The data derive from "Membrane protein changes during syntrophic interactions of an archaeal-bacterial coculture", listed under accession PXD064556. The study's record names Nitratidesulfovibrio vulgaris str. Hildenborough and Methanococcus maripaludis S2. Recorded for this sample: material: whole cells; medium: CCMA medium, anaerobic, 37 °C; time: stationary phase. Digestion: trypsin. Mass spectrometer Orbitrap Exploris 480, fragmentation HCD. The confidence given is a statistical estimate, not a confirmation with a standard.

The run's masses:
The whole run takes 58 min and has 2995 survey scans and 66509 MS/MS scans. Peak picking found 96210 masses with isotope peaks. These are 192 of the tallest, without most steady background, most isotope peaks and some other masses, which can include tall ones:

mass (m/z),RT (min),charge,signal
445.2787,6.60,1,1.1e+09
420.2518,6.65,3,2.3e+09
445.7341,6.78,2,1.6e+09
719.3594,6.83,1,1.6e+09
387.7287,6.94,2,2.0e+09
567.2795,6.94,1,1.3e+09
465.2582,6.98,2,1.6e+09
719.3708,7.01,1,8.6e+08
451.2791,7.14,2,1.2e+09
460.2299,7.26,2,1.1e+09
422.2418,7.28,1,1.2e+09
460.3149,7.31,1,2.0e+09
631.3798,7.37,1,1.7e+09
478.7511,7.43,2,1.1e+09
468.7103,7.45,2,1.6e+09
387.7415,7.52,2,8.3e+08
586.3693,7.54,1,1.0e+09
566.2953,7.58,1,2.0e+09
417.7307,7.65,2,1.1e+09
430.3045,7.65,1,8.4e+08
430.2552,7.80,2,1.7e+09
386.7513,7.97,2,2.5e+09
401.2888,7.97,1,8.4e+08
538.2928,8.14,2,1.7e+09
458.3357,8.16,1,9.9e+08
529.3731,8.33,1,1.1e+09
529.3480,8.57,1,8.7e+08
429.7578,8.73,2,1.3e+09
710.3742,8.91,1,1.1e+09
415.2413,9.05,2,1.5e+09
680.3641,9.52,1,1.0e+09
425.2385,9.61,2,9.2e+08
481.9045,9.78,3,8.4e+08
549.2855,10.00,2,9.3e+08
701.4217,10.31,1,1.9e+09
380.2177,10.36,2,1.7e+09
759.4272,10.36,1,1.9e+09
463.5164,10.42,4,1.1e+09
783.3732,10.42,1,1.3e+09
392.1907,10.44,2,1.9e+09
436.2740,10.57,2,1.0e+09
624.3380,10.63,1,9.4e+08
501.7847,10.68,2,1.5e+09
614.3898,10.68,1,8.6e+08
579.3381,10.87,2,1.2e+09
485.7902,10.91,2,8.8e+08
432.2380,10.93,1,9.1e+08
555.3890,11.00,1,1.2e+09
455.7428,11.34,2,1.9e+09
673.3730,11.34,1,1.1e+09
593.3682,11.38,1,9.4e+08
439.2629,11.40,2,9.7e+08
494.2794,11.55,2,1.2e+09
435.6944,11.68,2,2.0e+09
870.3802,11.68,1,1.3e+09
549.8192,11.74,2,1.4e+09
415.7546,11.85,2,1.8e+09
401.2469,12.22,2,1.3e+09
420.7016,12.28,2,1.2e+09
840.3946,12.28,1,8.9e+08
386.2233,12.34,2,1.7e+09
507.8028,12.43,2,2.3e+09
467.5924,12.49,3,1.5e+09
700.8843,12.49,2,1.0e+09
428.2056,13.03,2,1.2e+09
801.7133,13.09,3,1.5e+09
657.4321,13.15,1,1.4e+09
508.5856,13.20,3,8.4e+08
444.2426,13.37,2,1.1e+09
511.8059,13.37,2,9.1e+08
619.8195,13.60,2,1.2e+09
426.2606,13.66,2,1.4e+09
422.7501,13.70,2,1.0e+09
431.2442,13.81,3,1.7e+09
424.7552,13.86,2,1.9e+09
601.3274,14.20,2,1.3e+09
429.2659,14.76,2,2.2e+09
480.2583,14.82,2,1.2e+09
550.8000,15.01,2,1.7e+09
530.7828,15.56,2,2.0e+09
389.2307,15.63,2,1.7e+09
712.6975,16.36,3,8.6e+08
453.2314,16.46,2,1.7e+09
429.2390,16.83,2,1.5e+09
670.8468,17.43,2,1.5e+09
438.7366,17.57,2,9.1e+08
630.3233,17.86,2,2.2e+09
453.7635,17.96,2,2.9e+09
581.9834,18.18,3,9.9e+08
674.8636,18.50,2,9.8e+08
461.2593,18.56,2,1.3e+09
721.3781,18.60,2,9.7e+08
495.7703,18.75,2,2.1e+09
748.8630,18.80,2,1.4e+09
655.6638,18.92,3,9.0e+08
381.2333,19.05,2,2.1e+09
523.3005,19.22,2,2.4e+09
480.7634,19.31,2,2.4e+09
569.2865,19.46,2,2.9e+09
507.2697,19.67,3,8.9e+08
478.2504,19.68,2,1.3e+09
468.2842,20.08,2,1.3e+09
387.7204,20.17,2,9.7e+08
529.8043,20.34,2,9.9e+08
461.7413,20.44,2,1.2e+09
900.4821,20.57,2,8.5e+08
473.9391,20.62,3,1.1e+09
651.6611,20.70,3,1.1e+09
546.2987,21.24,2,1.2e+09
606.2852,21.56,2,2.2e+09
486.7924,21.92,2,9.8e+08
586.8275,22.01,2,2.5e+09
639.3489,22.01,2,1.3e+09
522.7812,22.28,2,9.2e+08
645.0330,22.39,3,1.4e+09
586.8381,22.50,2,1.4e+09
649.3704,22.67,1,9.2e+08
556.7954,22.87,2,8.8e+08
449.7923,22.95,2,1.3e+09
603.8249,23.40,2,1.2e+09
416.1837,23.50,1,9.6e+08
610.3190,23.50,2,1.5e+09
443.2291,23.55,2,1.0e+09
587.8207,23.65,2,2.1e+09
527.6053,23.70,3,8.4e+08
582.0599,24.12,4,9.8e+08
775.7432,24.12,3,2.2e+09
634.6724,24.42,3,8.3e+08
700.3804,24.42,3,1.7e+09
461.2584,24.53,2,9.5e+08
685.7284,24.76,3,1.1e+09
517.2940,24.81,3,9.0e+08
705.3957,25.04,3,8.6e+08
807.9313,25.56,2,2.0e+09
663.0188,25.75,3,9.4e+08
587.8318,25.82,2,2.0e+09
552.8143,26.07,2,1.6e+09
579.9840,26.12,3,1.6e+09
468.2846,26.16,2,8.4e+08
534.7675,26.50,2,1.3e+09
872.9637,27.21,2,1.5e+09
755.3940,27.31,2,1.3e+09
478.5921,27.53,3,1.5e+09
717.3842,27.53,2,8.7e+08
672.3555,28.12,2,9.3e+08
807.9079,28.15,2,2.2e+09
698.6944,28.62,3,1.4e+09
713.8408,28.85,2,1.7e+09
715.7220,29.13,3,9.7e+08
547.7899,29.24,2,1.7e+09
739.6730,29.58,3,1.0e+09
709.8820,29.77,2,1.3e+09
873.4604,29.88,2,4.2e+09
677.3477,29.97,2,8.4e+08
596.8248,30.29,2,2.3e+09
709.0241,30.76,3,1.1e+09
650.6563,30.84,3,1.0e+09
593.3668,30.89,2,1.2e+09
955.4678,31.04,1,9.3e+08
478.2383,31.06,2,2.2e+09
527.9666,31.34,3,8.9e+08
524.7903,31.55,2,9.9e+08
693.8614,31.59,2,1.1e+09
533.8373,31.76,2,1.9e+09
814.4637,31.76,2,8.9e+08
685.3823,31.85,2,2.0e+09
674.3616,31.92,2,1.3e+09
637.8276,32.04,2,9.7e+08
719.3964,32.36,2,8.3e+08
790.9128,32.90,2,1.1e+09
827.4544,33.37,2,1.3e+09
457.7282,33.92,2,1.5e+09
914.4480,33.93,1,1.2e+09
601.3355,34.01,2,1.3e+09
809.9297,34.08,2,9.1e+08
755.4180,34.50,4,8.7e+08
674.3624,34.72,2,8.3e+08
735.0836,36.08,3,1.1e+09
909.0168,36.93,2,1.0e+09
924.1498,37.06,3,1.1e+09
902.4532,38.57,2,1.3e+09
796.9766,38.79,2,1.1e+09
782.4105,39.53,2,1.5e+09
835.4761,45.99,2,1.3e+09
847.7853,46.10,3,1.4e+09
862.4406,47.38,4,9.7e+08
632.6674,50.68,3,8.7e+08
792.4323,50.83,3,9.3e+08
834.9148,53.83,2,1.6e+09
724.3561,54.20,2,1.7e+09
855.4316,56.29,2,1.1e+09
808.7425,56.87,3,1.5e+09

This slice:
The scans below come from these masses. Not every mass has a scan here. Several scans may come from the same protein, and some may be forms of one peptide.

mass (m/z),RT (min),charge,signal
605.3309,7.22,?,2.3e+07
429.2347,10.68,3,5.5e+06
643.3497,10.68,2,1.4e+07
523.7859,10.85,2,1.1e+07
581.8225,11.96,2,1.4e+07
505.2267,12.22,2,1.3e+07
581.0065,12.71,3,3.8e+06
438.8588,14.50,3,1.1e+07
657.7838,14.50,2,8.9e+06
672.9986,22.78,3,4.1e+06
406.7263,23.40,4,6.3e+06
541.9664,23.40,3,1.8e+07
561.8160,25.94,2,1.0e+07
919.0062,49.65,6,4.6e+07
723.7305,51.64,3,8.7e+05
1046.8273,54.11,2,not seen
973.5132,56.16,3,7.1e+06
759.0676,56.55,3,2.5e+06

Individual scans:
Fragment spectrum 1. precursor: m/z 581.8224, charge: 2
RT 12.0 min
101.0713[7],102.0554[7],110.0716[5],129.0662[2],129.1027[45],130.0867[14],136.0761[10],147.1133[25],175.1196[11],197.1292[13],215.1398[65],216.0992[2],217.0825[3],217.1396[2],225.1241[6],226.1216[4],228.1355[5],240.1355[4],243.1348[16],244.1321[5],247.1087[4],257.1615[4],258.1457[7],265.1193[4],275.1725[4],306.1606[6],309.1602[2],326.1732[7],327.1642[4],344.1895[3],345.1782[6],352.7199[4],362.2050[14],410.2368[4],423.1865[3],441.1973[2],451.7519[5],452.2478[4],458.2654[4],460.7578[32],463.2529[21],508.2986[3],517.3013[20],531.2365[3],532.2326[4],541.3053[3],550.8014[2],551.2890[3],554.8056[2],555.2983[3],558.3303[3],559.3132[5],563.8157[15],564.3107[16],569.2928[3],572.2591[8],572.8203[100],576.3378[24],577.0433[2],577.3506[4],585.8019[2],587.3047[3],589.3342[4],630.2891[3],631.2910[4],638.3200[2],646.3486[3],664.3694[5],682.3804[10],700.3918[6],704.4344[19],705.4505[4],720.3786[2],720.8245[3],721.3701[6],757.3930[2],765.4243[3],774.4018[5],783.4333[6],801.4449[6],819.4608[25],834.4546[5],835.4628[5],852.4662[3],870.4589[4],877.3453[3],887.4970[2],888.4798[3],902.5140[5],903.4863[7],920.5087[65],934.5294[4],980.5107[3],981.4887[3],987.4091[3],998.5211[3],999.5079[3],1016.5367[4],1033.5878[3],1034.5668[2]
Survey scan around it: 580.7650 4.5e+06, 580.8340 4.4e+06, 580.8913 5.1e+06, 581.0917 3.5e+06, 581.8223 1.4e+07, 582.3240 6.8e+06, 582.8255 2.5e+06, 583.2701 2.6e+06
Proposed peptides:
- ELTDKLTSQK, 99%
Protein: Putative nickel-responsive regulator (MMP0020, Q6M197, Methanococcus maripaludis)
Assignments:
immonium Q: 101.0713
a1: 102.0554
y1-H2O: 129.1027
y1-NH3: 130.0867
y1: 147.1133
a2: 215.1398
SQ internal: 216.0992
TD internal: 217.0825
b2-H2O: 225.1241
b2: 243.1348
DK internal: 244.1321
y2-H2O: 257.1615
y2-NH3: 258.1457
y2: 275.1725
b3-H2O: 326.1732
y3-NH3: 345.1782
y6^2+: 352.7199
y3: 362.2050
y7^2+: 410.2368
b4-H2O: 441.1973
y8-H2O^2+: 451.7519
y8-NH3^2+: 452.2478
LTDK internal: 458.2654
y8^2+: 460.7578
y4: 463.2529
y9-H2O^2+: 508.2986
y9^2+: 517.3013
y5-H2O: 558.3303
y5-NH3: 559.3132
b5-H2O: 569.2928
precursor-H2O^2+: 572.8203
y5: 576.3378
b5: 587.3047
b6-H2O: 682.3804
b6: 700.3918
y6: 704.4344
b7-H2O: 783.4333
b7: 801.4449
y7: 819.4608
b8-H2O: 870.4589
y8-NH3: 903.4863
y8: 920.5087
b9-H2O: 998.5211
b9-NH3: 999.5079
b9: 1016.5367
y9: 1033.5878

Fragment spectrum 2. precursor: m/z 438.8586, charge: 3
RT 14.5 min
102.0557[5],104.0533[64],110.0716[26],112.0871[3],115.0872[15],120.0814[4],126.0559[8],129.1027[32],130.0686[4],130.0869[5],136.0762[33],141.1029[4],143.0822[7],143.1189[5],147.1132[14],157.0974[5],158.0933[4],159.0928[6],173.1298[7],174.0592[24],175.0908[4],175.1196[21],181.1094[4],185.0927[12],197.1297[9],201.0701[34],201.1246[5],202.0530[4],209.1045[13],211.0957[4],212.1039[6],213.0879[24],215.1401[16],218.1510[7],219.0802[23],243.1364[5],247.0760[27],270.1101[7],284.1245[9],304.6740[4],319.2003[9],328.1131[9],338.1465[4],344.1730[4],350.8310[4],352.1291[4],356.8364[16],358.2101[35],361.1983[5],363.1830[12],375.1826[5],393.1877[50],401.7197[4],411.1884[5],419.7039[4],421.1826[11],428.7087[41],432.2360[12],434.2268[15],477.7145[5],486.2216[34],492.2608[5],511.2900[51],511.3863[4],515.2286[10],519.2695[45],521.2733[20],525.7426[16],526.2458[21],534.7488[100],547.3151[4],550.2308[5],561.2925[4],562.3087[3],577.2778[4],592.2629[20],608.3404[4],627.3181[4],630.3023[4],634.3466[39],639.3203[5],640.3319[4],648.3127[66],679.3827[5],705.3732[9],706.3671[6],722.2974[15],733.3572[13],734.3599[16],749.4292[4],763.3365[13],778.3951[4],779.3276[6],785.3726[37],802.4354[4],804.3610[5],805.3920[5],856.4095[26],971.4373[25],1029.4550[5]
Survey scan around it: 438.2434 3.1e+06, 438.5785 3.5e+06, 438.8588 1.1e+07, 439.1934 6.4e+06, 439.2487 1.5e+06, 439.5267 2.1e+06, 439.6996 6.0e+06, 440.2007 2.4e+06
Proposed peptides:
- MDPDAHESAWR, 99%
Protein: Ribosomal RNA small subunit methyltransferase H (rsmH, P62470, Nitratidesulfovibrio vulgaris)
Assignments:
immonium E: 102.0557
immonium M: 104.0533
immonium H: 110.0716
immonium R-NH3: 112.0871
y1-NH3: 158.0933
immonium W: 159.0928
y1: 175.1196
AH-CO internal: 181.1094
DP-CO internal: 185.0927
AH internal: 209.1045
DP internal: 213.0879
a2: 219.0802
b2: 247.0760
PDA internal: 284.1245
DPD internal: 328.1131
AHE internal: 338.1465
y2-NH3: 344.1730
y9^3+: 356.8364
y2: 361.1983
y6^2+: 393.1877
y7-H2O^2+: 419.7039
PDAH internal: 421.1826
y7^2+: 428.7087
y3: 432.2360
y8^2+: 486.2216
y4: 519.2695
y9-H2O^2+: 525.7426
y9^2+: 534.7488
PDAHE internal: 550.2308
y10^2+: 592.2629
y5-H2O: 630.3023
y5: 648.3127
y6: 785.3726
y7: 856.4095
y8: 971.4373
Probable co-eluting peptide: KIGPDPASIDTAK (3+, m/z 438.25): y1 147.1132, y2 218.1510, y3 319.2003, y4 434.2268, b5 511.2900, y5 547.3151, b6 608.3404, y6 634.3466, b7 679.3827, y8 802.4354

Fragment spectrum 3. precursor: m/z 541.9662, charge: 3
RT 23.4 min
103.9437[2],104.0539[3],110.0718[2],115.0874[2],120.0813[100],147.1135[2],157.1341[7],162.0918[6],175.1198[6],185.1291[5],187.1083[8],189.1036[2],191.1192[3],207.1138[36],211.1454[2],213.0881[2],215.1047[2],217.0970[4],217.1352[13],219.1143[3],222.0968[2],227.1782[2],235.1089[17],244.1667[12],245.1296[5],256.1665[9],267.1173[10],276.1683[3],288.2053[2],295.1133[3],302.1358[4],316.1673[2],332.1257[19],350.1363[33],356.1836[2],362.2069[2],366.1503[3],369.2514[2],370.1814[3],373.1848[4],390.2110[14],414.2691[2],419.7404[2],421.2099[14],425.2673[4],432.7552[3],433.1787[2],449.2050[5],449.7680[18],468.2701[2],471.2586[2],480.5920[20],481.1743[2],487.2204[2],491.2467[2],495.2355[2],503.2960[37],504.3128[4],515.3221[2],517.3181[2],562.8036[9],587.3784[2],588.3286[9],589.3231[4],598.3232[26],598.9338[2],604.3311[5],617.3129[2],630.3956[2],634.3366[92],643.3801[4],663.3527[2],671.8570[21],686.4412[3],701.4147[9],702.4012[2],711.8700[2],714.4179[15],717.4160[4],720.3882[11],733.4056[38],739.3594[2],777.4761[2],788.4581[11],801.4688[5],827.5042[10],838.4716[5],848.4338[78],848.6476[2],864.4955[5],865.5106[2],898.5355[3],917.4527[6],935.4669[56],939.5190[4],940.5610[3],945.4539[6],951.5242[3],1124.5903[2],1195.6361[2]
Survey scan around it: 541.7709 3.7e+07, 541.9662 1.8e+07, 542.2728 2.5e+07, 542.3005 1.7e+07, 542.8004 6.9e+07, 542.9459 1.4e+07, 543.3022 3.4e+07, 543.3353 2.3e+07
Proposed peptides:
- LAPFAGQTHLYHLR, 99%
Protein: Ribosomal RNA small subunit methyltransferase H (rsmH, P62470, Nitratidesulfovibrio vulgaris)
Assignments:
immonium H: 110.0718
immonium F: 120.0813
a2: 157.1341
y1: 175.1198
b2: 185.1291
y2: 288.2053
APF internal: 316.1673
y6^2+: 419.7404
y3: 425.2673
y12^3+: 480.5920
y9^2+: 562.8036
y4: 588.3286
y10-H2O^2+: 589.3231
y10^2+: 598.3232
y11^2+: 671.8570
y5: 701.4147
y12-NH3^2+: 711.8700
y12^2+: 720.3882
y6: 838.4716
y7: 939.5190
y9: 1124.5903
y10: 1195.6361
Probable co-eluting peptide: FSDVMLNTR (2+, m/z 541.77): b2 235.1089, y2 276.1683, b3 350.1363, y3 390.2110, b4 449.2050, y4 503.2960, y5 634.3366, y6 733.4056, y7 848.4338, y8 935.4669

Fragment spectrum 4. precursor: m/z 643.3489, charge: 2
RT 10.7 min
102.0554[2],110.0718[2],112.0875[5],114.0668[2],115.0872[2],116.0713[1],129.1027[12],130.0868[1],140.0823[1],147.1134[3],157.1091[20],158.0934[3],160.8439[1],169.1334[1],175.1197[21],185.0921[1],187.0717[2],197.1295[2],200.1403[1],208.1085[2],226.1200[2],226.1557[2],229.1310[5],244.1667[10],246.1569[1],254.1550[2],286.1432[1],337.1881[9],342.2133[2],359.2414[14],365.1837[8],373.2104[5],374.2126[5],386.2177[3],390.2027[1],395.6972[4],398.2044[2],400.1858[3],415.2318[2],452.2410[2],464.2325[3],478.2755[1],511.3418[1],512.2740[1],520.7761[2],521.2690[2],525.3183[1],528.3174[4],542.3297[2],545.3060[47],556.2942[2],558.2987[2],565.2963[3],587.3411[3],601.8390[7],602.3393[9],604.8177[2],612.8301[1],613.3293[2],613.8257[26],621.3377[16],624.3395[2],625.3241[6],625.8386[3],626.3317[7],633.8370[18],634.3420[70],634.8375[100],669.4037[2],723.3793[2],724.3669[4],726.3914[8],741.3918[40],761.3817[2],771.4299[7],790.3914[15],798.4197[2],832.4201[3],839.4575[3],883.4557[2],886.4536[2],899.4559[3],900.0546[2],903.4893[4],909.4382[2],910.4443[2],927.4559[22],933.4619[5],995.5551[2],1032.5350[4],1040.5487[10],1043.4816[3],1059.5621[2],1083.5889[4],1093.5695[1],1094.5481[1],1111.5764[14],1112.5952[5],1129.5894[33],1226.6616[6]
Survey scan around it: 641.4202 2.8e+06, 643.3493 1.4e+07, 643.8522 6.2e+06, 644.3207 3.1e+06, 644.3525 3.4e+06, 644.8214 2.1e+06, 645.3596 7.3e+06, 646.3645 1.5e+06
Proposed peptides:
- RPVTATDGELAR, 99%
Protein: Ribosomal RNA small subunit methyltransferase H (rsmH, P62470, Nitratidesulfovibrio vulgaris)
Assignments:
immonium E: 102.0554
immonium R-NH3: 112.0875
y1-H2O: 157.1091
y1-NH3: 158.0934
PV-CO internal: 169.1334
y1: 175.1197
GE internal: 187.0717
PV internal: 197.1295
y2-NH3: 229.1310
y2: 246.1569
y3-NH3: 342.2133
y3: 359.2414
VTAT internal: 373.2104
b9^2+: 464.2325
b10^2+: 520.7761
b5: 525.3183
y5: 545.3060
b11^2+: 556.2942
y11^2+: 565.2963
precursor-H2O^2+: 634.3420
precursor-NH3^2+: 634.8375
b7-H2O: 723.3793
b7-NH3: 724.3669
b7: 741.3918
y7: 761.3817
b8: 798.4197
y8: 832.4201
a9: 899.4559
b9-H2O: 909.4382
b9: 927.4559
y9: 933.4619
y10: 1032.5350
b10: 1040.5487
a11: 1083.5889
b11-H2O: 1093.5695
b11-NH3: 1094.5481
b11: 1111.5764
y11: 1129.5894

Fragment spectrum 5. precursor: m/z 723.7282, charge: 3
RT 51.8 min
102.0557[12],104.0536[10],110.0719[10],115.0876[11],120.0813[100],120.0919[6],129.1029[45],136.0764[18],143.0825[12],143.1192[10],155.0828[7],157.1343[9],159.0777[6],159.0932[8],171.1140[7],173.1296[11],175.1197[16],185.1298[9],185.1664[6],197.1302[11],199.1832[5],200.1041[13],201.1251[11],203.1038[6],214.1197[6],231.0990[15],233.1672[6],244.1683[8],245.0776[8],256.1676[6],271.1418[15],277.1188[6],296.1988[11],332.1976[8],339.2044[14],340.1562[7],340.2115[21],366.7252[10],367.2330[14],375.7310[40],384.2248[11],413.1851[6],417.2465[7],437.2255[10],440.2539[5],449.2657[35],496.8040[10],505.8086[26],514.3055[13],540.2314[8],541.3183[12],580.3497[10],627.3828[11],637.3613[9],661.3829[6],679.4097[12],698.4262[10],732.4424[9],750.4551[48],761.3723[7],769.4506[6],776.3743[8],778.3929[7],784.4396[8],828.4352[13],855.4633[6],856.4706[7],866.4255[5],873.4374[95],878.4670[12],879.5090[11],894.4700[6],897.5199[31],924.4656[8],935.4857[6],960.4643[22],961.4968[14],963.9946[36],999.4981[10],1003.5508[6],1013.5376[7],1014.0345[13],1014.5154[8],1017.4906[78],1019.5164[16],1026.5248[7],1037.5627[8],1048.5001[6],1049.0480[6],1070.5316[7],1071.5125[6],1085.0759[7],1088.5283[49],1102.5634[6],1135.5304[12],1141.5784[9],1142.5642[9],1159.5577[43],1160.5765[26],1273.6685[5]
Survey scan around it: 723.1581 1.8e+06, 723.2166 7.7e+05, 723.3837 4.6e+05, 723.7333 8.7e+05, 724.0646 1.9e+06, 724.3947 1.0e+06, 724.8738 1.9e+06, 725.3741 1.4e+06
Proposed peptides: no reliable match

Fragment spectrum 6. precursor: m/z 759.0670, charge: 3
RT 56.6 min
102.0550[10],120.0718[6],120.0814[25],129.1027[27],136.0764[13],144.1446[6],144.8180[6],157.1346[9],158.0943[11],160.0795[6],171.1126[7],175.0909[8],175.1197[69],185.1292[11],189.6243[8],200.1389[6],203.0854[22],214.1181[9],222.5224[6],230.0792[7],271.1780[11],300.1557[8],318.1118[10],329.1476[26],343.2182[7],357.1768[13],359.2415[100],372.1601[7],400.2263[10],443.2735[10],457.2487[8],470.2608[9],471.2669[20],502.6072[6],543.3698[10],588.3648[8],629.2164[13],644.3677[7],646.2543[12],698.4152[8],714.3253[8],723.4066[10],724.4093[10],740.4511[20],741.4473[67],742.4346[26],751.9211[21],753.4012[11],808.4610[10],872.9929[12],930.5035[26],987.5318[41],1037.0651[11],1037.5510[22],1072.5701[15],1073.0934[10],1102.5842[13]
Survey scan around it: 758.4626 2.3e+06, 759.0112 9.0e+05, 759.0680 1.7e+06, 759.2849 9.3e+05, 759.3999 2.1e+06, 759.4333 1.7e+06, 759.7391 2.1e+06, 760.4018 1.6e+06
Proposed peptides:
- MAVNDELGELERFLDAILAR, 99%
Protein: Ribosomal RNA small subunit methyltransferase H (rsmH, P62470, Nitratidesulfovibrio vulgaris)
Assignments:
immonium E: 102.0550
immonium F: 120.0814
AI-CO internal: 157.1346
y1-NH3: 158.0943
AV internal: 171.1126
a2: 175.0909
y1: 175.1197
AI internal: 185.1292
b2: 203.0854
VN internal: 214.1181
ND internal: 230.0792
ELG internal: 300.1557
VND internal: 329.1476
y3: 359.2415
y5: 543.3698
y12^2+: 723.4066
y13^2+: 751.9211
precursor-NH3^3+: 753.4012
y14^2+: 808.4610
y15^2+: 872.9929
y16^2+: 930.5035
y17^2+: 987.5318
y18^2+: 1037.0651
y19^2+: 1072.5701

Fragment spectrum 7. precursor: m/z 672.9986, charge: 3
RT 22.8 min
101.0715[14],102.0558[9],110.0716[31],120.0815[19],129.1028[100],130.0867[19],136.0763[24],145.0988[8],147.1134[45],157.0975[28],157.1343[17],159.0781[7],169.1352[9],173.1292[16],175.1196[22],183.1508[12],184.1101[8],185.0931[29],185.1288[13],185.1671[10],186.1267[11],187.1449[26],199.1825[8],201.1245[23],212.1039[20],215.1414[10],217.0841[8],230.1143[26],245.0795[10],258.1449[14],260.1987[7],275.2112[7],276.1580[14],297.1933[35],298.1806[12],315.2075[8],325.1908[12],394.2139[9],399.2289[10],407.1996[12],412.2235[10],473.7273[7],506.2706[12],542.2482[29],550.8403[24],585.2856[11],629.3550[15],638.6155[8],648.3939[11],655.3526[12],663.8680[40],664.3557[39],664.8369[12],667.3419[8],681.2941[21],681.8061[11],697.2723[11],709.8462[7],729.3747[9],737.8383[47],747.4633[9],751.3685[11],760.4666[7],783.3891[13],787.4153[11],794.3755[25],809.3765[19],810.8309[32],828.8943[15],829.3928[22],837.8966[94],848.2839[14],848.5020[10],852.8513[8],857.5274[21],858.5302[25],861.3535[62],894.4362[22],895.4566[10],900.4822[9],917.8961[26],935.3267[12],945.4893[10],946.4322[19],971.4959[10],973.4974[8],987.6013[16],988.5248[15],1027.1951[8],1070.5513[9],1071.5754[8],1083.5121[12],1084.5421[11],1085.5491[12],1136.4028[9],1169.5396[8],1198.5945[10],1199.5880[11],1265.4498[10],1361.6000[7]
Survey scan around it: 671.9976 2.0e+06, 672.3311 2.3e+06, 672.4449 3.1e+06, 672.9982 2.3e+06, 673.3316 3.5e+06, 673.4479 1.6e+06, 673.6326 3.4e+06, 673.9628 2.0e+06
Proposed peptides:
- AGTISIIYDHHSTDVMEK, 99%
Protein: Putative nickel-responsive regulator (MMP0020, Q6M197, Methanococcus maripaludis) (or a close relative)
Assignments:
a2: 101.0715
immonium E: 102.0558
immonium H: 110.0716
y1-H2O: 129.1028
y1-NH3: 130.0867
immonium Y: 136.0763
y1: 147.1134
b3-H2O: 212.1039
b3: 230.1143
y2-H2O: 258.1449
y2: 276.1580
b4-H2O: 325.1908
y3: 407.1996
b5-H2O: 412.2235
y8^2+: 473.7273
y4: 506.2706
y9^2+: 542.2482
y11^2+: 681.2941
y12^2+: 737.8383
y13^2+: 794.3755
y7: 809.3765
y14-H2O^2+: 828.8943
y14-NH3^2+: 829.3928
y14^2+: 837.8966
y15^2+: 894.4362
y8: 946.4322
y11: 1361.6000

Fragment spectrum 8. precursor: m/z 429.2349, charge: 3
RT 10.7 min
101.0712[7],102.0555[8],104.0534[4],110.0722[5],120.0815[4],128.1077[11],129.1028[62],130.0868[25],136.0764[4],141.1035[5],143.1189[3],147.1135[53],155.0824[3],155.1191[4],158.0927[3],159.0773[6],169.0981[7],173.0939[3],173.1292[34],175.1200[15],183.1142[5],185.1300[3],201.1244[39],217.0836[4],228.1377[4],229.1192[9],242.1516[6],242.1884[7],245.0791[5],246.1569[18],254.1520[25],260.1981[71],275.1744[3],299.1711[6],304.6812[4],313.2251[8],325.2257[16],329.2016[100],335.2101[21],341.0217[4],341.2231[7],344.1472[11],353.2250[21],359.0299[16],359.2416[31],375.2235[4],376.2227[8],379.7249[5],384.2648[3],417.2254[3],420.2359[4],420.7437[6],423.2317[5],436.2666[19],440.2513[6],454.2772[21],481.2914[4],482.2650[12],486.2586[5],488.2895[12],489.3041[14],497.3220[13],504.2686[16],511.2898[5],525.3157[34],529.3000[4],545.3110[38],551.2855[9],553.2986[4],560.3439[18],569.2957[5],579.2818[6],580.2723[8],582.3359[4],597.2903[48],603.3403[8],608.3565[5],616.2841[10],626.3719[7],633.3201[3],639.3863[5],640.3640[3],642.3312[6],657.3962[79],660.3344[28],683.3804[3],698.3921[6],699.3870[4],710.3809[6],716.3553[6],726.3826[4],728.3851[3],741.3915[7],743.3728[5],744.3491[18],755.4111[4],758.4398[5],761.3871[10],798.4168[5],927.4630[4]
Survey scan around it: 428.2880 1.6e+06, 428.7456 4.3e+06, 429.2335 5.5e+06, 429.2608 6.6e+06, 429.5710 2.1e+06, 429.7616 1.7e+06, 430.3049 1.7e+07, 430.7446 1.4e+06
The same neutral mass as scan 4, at another charge and at about the same time. Shared peaks include that scan's b7, b8, b9, y1, y2, y3, y5 and y7.
Proposed peptides:
- RPVTATDGELAR, 99%
Protein: Ribosomal RNA small subunit methyltransferase H (rsmH, P62470, Nitratidesulfovibrio vulgaris)
Assignments:
immonium E: 102.0555
y1-NH3: 158.0927
y1: 175.1200
y2: 246.1569
b5-H2O^2+: 254.1520
b6-H2O^2+: 304.6812
b3: 353.2250
y3: 359.2416
precursor-H2O^3+: 423.2317
b4-H2O: 436.2666
b4: 454.2772
y4: 488.2895
a5: 497.3220
b5: 525.3157
y5: 545.3110
b6-H2O: 608.3565
b6: 626.3719
y6-H2O: 642.3312
y6: 660.3344
b7: 741.3915
y7-H2O: 743.3728
y7-NH3: 744.3491
y7: 761.3871
b8: 798.4168
b9: 927.4630
Probable co-eluting peptide: VTPALTQK (2+, m/z 429.26): y1 147.1135, b2 201.1244, y2 275.1744, y3 376.2227, y4 489.3041, y5 560.3439, y6 657.3962, y7 758.4398

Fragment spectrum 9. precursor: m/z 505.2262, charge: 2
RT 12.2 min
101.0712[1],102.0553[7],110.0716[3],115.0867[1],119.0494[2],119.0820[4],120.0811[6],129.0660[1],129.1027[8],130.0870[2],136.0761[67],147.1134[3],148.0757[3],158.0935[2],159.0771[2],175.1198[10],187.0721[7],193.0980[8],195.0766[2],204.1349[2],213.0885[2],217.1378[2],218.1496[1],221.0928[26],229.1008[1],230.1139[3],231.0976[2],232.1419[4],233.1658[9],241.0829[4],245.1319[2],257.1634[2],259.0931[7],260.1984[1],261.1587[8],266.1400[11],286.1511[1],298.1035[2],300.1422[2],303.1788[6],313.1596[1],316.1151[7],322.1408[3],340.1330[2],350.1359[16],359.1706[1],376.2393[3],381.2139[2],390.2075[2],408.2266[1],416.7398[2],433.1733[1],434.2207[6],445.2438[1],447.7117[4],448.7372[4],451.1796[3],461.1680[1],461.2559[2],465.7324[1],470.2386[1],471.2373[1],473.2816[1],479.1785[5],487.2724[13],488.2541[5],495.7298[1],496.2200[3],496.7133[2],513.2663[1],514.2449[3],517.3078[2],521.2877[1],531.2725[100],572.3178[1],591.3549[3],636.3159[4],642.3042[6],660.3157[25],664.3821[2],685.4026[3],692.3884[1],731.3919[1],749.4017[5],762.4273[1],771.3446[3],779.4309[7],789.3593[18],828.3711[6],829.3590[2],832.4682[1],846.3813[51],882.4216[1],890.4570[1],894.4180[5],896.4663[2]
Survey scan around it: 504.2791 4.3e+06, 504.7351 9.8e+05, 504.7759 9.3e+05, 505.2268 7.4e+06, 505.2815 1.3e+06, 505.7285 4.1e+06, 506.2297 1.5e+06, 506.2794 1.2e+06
Proposed peptides:
- YGEEPMAGR, 99%
Protein: Ribosomal RNA small subunit methyltransferase H (rsmH, P62470, Nitratidesulfovibrio vulgaris)
Assignments:
AG-CO internal: 101.0712
immonium E: 102.0553
AG internal: 129.0660
immonium Y: 136.0761
y1-NH3: 158.0935
GE-CO internal: 159.0771
y1: 175.1198
GE internal: 187.0721
a2: 193.0980
b2: 221.0928
PM internal: 229.1008
EE-CO internal: 231.0976
y2: 232.1419
EE-H2O internal: 241.0829
EE internal: 259.0931
y5^2+: 266.1400
y3-NH3: 286.1511
GEE-H2O internal: 298.1035
y3: 303.1788
GEE internal: 316.1151
a3: 322.1408
b3: 350.1359
y4: 434.2207
b4-H2O: 461.1680
b4: 479.1785
precursor-H2O^2+: 496.2200
precursor-NH3^2+: 496.7133
y5-NH3: 514.2449
y5: 531.2725
y6-H2O: 642.3042
y6: 660.3157
y7-H2O: 771.3446
y7: 789.3593
y8-H2O: 828.3711
y8-NH3: 829.3590
y8: 846.3813

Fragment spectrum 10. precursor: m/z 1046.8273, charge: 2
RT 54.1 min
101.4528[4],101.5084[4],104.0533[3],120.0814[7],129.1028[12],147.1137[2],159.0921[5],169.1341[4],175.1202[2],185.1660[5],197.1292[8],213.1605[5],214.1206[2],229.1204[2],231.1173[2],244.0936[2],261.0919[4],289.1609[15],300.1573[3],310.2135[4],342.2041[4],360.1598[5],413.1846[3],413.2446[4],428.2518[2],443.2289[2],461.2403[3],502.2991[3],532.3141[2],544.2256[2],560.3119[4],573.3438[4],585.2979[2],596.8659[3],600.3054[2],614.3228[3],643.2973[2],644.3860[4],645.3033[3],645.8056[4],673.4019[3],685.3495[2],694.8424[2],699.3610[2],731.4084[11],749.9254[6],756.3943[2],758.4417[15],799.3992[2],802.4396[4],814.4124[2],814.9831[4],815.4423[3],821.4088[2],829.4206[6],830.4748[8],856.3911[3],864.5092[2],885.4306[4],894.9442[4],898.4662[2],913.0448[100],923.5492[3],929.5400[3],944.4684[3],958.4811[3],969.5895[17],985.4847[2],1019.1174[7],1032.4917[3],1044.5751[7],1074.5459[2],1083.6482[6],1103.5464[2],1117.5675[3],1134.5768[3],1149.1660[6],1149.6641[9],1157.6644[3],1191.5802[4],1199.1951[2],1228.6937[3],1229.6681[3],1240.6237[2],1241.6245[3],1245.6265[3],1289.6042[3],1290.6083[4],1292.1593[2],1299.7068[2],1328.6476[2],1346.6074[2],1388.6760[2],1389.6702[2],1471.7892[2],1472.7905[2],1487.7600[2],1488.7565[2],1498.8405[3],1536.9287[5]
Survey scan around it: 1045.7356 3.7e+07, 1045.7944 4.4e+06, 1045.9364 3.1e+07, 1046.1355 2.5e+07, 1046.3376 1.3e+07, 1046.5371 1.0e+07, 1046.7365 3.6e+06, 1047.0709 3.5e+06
Proposed peptides: no reliable match

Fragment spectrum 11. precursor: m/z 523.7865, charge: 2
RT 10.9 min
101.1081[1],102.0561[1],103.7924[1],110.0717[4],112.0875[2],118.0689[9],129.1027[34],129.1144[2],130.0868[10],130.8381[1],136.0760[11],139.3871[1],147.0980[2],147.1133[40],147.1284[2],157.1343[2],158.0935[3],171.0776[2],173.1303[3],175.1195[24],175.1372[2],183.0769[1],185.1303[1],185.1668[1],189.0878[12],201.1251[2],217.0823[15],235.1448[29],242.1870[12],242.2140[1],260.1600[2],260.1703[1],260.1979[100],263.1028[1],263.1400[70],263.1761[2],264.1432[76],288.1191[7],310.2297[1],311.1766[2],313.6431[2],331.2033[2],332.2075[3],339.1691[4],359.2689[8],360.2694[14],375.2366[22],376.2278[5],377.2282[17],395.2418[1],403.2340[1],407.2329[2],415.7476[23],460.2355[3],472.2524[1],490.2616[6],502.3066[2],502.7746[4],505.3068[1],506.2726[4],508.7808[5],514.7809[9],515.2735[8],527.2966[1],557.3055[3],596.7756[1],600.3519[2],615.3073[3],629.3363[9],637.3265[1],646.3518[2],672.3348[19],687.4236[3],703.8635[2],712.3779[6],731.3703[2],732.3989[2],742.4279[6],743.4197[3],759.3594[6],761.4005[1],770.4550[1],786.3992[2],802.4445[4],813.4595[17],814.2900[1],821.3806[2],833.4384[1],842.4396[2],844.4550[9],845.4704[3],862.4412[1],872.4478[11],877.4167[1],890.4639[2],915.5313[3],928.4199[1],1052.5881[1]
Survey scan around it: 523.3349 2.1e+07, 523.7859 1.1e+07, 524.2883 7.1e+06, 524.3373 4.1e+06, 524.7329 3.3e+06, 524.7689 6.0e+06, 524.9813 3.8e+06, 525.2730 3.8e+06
Proposed peptides:
- SEAIRDSIR, 99%
Protein: Putative nickel-responsive regulator (MMP0020, Q6M197, Methanococcus maripaludis) (or a close relative)
Assignments:
immonium E: 102.0561
immonium R-NH3: 112.0875
immonium R: 129.1144
y1-NH3: 158.0935
y1: 175.1195
a2: 189.0878
b2: 217.0823
b3: 288.1191
y3: 375.2366
y7-NH3^2+: 407.2329
y7^2+: 415.7476
y4-H2O: 472.2524
y4: 490.2616
precursor-H2O^2+: 514.7809
precursor-NH3^2+: 515.2735
b5: 557.3055
y5-NH3: 629.3363
b6: 672.3348
a7: 731.3703
y6-NH3: 742.4279
b7: 759.3594
y7-NH3: 813.4595
a8: 844.4550
b8: 872.4478

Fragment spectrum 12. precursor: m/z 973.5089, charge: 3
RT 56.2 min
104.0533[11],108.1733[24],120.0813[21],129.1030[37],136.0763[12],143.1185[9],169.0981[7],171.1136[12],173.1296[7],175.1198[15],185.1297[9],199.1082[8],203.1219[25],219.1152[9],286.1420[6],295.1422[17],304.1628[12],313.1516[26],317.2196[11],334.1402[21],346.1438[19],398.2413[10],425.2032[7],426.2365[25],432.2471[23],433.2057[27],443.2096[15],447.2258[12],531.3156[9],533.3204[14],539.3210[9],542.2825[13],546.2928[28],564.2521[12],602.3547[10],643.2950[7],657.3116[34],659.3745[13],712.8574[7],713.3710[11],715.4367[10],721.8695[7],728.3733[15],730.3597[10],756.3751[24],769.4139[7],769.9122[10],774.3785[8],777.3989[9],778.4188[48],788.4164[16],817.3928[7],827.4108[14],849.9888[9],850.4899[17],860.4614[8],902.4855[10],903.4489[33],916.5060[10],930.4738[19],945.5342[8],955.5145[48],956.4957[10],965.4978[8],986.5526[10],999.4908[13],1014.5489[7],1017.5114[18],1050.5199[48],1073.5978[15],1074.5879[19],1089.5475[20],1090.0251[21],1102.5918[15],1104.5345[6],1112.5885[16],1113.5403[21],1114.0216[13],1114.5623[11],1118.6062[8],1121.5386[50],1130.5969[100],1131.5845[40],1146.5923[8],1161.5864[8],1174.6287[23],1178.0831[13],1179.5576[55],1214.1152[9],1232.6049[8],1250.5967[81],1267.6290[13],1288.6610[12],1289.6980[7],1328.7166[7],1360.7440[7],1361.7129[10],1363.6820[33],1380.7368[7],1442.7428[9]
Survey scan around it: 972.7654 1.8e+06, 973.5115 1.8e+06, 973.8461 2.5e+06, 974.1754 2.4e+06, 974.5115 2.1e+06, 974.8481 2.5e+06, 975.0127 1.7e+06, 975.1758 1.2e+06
Proposed peptides:
- VDMDRISISLPTNLLAEFDEIIEER, 99%
Protein: Putative nickel-responsive regulator (MMP0020, Q6M197, Methanococcus maripaludis) (or a close relative)
Assignments:
immonium M: 104.0533
immonium F: 120.0813
PT-CO internal: 171.1136
y1: 175.1198
LA internal: 185.1297
PT internal: 199.1082
PTN-H2O internal: 295.1422
y2: 304.1628
PTN internal: 313.1516
b3: 346.1438
LPTN internal: 426.2365
y3: 433.2057
PTNLL internal: 539.3210
y4: 546.2928
y5: 659.3745
b13-H2O^2+: 712.8574
b13^2+: 721.8695
b6: 730.3597
b14-H2O^2+: 769.4139
b14-NH3^2+: 769.9122
b14^2+: 778.4188
y6: 788.4164
b7: 817.3928
a8: 902.4855
y7: 903.4489
b8: 930.4738
b9-H2O: 999.4908
b9: 1017.5114
y8: 1050.5199
a10: 1102.5918
b10-H2O: 1112.5885
b10: 1130.5969
y9: 1179.5576
y10: 1250.5967
y11: 1363.6820
b13: 1442.7428

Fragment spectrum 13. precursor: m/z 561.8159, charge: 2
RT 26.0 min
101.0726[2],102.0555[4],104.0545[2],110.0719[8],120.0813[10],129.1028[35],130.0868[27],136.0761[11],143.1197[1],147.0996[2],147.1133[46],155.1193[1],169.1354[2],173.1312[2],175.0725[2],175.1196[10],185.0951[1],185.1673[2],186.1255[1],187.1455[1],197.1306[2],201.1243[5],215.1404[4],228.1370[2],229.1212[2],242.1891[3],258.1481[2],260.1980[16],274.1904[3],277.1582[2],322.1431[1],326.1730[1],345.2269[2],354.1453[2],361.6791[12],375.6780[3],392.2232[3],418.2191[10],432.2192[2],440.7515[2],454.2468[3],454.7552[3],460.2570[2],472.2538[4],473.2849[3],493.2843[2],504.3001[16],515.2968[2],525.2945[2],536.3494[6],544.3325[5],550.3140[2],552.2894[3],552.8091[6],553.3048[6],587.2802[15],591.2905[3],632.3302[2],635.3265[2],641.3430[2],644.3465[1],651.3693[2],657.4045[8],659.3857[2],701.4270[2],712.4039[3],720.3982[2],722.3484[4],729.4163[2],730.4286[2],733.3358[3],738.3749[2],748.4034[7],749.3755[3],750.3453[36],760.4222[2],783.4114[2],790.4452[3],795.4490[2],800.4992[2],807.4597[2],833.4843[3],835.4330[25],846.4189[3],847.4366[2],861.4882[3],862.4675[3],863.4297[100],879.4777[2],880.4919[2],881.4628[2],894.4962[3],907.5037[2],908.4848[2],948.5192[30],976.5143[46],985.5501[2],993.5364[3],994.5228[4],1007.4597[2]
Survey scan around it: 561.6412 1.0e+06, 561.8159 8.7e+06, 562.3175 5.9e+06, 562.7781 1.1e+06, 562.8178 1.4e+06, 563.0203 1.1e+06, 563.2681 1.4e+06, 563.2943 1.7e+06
Proposed peptides:
- DSIRDYLIK, 95%
Protein: Putative nickel-responsive regulator (MMP0020, Q6M197, Methanococcus maripaludis) (or a close relative)
Assignments:
y1-H2O: 129.1028
y1-NH3: 130.0868
immonium Y: 136.0761
y1: 147.1133
SI-CO internal: 173.1312
a2: 175.0725
SI internal: 201.1243
y2-H2O: 242.1891
y2: 260.1980
YL internal: 277.1582
b6^2+: 375.6780
b7^2+: 432.2192
b4-H2O: 454.2468
b4: 472.2538
y8^2+: 504.3001
y4: 536.3494
precursor-H2O^2+: 552.8091
precursor-NH3^2+: 553.3048
b5: 587.2802
y5: 651.3693
a6: 722.3484
b6: 750.3453
y6-NH3: 790.4452
a7: 835.4330
b7: 863.4297
a8: 948.5192
b8: 976.5143

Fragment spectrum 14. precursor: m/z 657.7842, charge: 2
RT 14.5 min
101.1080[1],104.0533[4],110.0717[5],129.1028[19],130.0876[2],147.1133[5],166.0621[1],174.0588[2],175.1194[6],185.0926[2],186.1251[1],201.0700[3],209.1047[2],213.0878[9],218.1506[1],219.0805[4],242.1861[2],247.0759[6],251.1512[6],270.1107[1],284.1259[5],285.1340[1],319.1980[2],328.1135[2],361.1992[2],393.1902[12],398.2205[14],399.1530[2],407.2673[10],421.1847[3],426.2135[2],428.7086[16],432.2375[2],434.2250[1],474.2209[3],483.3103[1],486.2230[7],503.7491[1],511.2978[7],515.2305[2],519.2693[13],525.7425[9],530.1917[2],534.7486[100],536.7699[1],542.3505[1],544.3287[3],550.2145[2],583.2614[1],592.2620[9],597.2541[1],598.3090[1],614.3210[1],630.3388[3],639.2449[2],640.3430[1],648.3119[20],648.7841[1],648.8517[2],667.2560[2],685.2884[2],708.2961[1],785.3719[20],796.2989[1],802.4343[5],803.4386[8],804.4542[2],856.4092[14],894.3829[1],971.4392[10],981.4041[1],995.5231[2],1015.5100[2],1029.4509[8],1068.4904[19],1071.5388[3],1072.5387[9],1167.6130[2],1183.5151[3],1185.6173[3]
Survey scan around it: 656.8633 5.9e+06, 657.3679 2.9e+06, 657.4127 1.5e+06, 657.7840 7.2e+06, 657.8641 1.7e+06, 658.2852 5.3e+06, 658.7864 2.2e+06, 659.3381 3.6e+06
Same neutral mass as scan 2, at another charge and at about the same time. The peaks in common include scan 2's y6, y6^2+, y7, y7^2+, y8, y8^2+, y9^2+ and y10^2+.
Proposed peptides:
- MDPDAHESAWR, 99%
Protein: Ribosomal RNA small subunit methyltransferase H (rsmH, P62470, Nitratidesulfovibrio vulgaris)
Assignments:
immonium M: 104.0533
immonium H: 110.0717
y1: 175.1194
DP-CO internal: 185.0926
AH internal: 209.1047
DP internal: 213.0878
a2: 219.0805
b2: 247.0759
PDA internal: 284.1259
DPD internal: 328.1135
y2: 361.1992
y6^2+: 393.1902
DPDA internal: 399.1530
PDAH internal: 421.1847
y7^2+: 428.7086
y3: 432.2375
y8^2+: 486.2230
y4: 519.2693
y9-H2O^2+: 525.7425
b5: 530.1917
y9^2+: 534.7486
y10-H2O^2+: 583.2614
y10^2+: 592.2620
y5: 648.3119
precursor-H2O^2+: 648.7841
b6: 667.2560
y6: 785.3719
b7: 796.2989
y7: 856.4092
y8: 971.4392
y9: 1068.4904
y10: 1183.5151
Probable co-eluting peptide: KIGPDPASIDTAK (2+, m/z 656.86): y1 147.1133, y2 218.1506, b2 242.1861, y3 319.1980, y4 434.2250, y8 802.4343, y11 1071.5388

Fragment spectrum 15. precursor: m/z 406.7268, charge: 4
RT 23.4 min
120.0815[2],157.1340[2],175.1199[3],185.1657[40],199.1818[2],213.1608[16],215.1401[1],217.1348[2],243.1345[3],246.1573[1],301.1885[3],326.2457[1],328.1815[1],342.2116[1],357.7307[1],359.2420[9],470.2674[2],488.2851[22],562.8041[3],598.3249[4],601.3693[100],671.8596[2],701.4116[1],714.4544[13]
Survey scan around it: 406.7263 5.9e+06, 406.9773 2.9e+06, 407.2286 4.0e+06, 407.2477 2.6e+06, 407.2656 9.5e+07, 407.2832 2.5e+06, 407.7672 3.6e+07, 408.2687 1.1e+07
Same neutral mass as scan 3, in a different charge state and at about the same time. Shared peaks include scan 3's y1, y5, y9^2+, y10^2+ and y11^2+.
Proposed peptides:
- LAPFAGQTHLYHLR, 90%
Protein: Ribosomal RNA small subunit methyltransferase H (rsmH, P62470, Nitratidesulfovibrio vulgaris)
Assignments:
immonium F: 120.0815
a2: 157.1340
y1: 175.1199
y7^2+: 470.2674
y9^2+: 562.8041
y10^2+: 598.3249
y11^2+: 671.8596
y5: 701.4116
Probable co-eluting peptide: VILEIAR (2+, m/z 407.27): b2 213.1608, y2 246.1573, b3 326.2457, y3 359.2420, y4 488.2851, y5 601.3693, y6 714.4544

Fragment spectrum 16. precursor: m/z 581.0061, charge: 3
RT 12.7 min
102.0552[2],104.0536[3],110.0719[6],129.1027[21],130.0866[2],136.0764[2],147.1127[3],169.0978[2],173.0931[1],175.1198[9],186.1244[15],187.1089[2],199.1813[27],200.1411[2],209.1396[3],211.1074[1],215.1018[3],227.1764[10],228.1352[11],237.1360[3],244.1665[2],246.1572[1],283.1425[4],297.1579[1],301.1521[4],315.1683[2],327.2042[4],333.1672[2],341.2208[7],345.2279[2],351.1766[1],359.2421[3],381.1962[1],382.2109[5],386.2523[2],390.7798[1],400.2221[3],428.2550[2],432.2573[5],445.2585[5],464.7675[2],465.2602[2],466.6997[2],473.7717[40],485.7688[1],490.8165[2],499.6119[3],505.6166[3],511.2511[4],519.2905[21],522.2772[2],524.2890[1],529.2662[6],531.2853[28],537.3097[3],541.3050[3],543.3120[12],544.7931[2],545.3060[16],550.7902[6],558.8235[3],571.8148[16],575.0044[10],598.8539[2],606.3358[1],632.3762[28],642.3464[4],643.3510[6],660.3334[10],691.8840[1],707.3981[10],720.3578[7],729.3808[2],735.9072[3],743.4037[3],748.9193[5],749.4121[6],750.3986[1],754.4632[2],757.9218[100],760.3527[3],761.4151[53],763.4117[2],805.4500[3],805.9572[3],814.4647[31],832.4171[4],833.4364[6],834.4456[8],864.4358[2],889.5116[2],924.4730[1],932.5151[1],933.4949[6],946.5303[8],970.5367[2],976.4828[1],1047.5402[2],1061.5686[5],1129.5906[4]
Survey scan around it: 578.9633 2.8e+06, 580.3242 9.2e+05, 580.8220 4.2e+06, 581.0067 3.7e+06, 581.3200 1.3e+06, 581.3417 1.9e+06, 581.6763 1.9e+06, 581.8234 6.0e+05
Relative to scan 4, the neutral mass is about 455.31 Da heavier. Recurring here: that scan's y1, y2, y3, y5, y8 and y11. Shifted by that mass, divided by the ion's charge: scan 4's b9^2+ to 691.8840 (b13^2+ here).
Proposed peptides:
- ILTKRPVTATDGELAR, 99%
Protein: Ribosomal RNA small subunit methyltransferase H (rsmH, P62470, Nitratidesulfovibrio vulgaris)
Assignments:
immonium E: 102.0552
y1: 175.1198
a2: 199.1813
b2: 227.1764
y2: 246.1572
y3: 359.2421
y7^2+: 381.1962
TKR internal: 386.2523
b9^2+: 490.8165
y14^3+: 505.6166
y15^3+: 543.3120
y5: 545.3060
precursor-H2O^3+: 575.0044
b11^2+: 598.8539
y12^2+: 643.3510
y6: 660.3334
b13^2+: 691.8840
y13^2+: 707.3981
y14-H2O^2+: 748.9193
y14-NH3^2+: 749.4121
y14^2+: 757.9218
y15-NH3^2+: 805.9572
y15^2+: 814.4647
y8: 832.4171
y11: 1129.5906
Probable co-eluting peptide: VDGKELSSAVR (2+, m/z 580.82): b2 215.1018, y3 345.2279, b4 400.2221, y4 432.2573, y5 519.2905, b5 529.2662, y6 632.3762, b6 642.3464, b7 729.3808, y7 761.4151, y8 889.5116, y9 946.5303, y10 1061.5686

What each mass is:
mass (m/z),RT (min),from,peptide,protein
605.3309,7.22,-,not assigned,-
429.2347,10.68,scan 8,RPVTATDGELAR,rsmH
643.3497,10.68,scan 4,RPVTATDGELAR,rsmH
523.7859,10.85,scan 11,SEAIRDSIR,MMP0020 (or a close relative)
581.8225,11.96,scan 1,ELTDKLTSQK,MMP0020
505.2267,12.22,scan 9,YGEEPMAGR,rsmH
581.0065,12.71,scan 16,ILTKRPVTATDGELAR,rsmH
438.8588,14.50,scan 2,MDPDAHESAWR,rsmH
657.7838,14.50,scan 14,MDPDAHESAWR,rsmH
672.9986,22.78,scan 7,AGTISIIYDHHSTDVMEK,MMP0020 (or a close relative)
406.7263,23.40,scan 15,LAPFAGQTHLYHLR,rsmH
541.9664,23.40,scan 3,LAPFAGQTHLYHLR,rsmH
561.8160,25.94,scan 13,DSIRDYLIK,MMP0020 (or a close relative)
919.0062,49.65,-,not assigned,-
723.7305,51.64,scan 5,not assigned,-
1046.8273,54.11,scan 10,not assigned,-
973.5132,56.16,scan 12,VDMDRISISLPTNLLAEFDEIIEER,MMP0020 (or a close relative)
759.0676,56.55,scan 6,MAVNDELGELERFLDAILAR,rsmH

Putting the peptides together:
- Scans 1, 7, 11, 12 and 13: 5 peptides of Putative nickel-responsive regulator (MMP0020, Q6M197, Methanococcus maripaludis). These scans cover residues 2-26, 32-45, 57-74 and 114-123 of its 141 residues. 4 of the peptides could also come from a close relative.
- Scans 2, 3, 4, 6, 8, 9, 14, 15 and 16: 6 peptides of Ribosomal RNA small subunit methyltransferase H (rsmH, P62470, Nitratidesulfovibrio vulgaris). These scans cover residues 77-90, 139-149, 166-174, 224-243 and 293-308 of its 323 residues.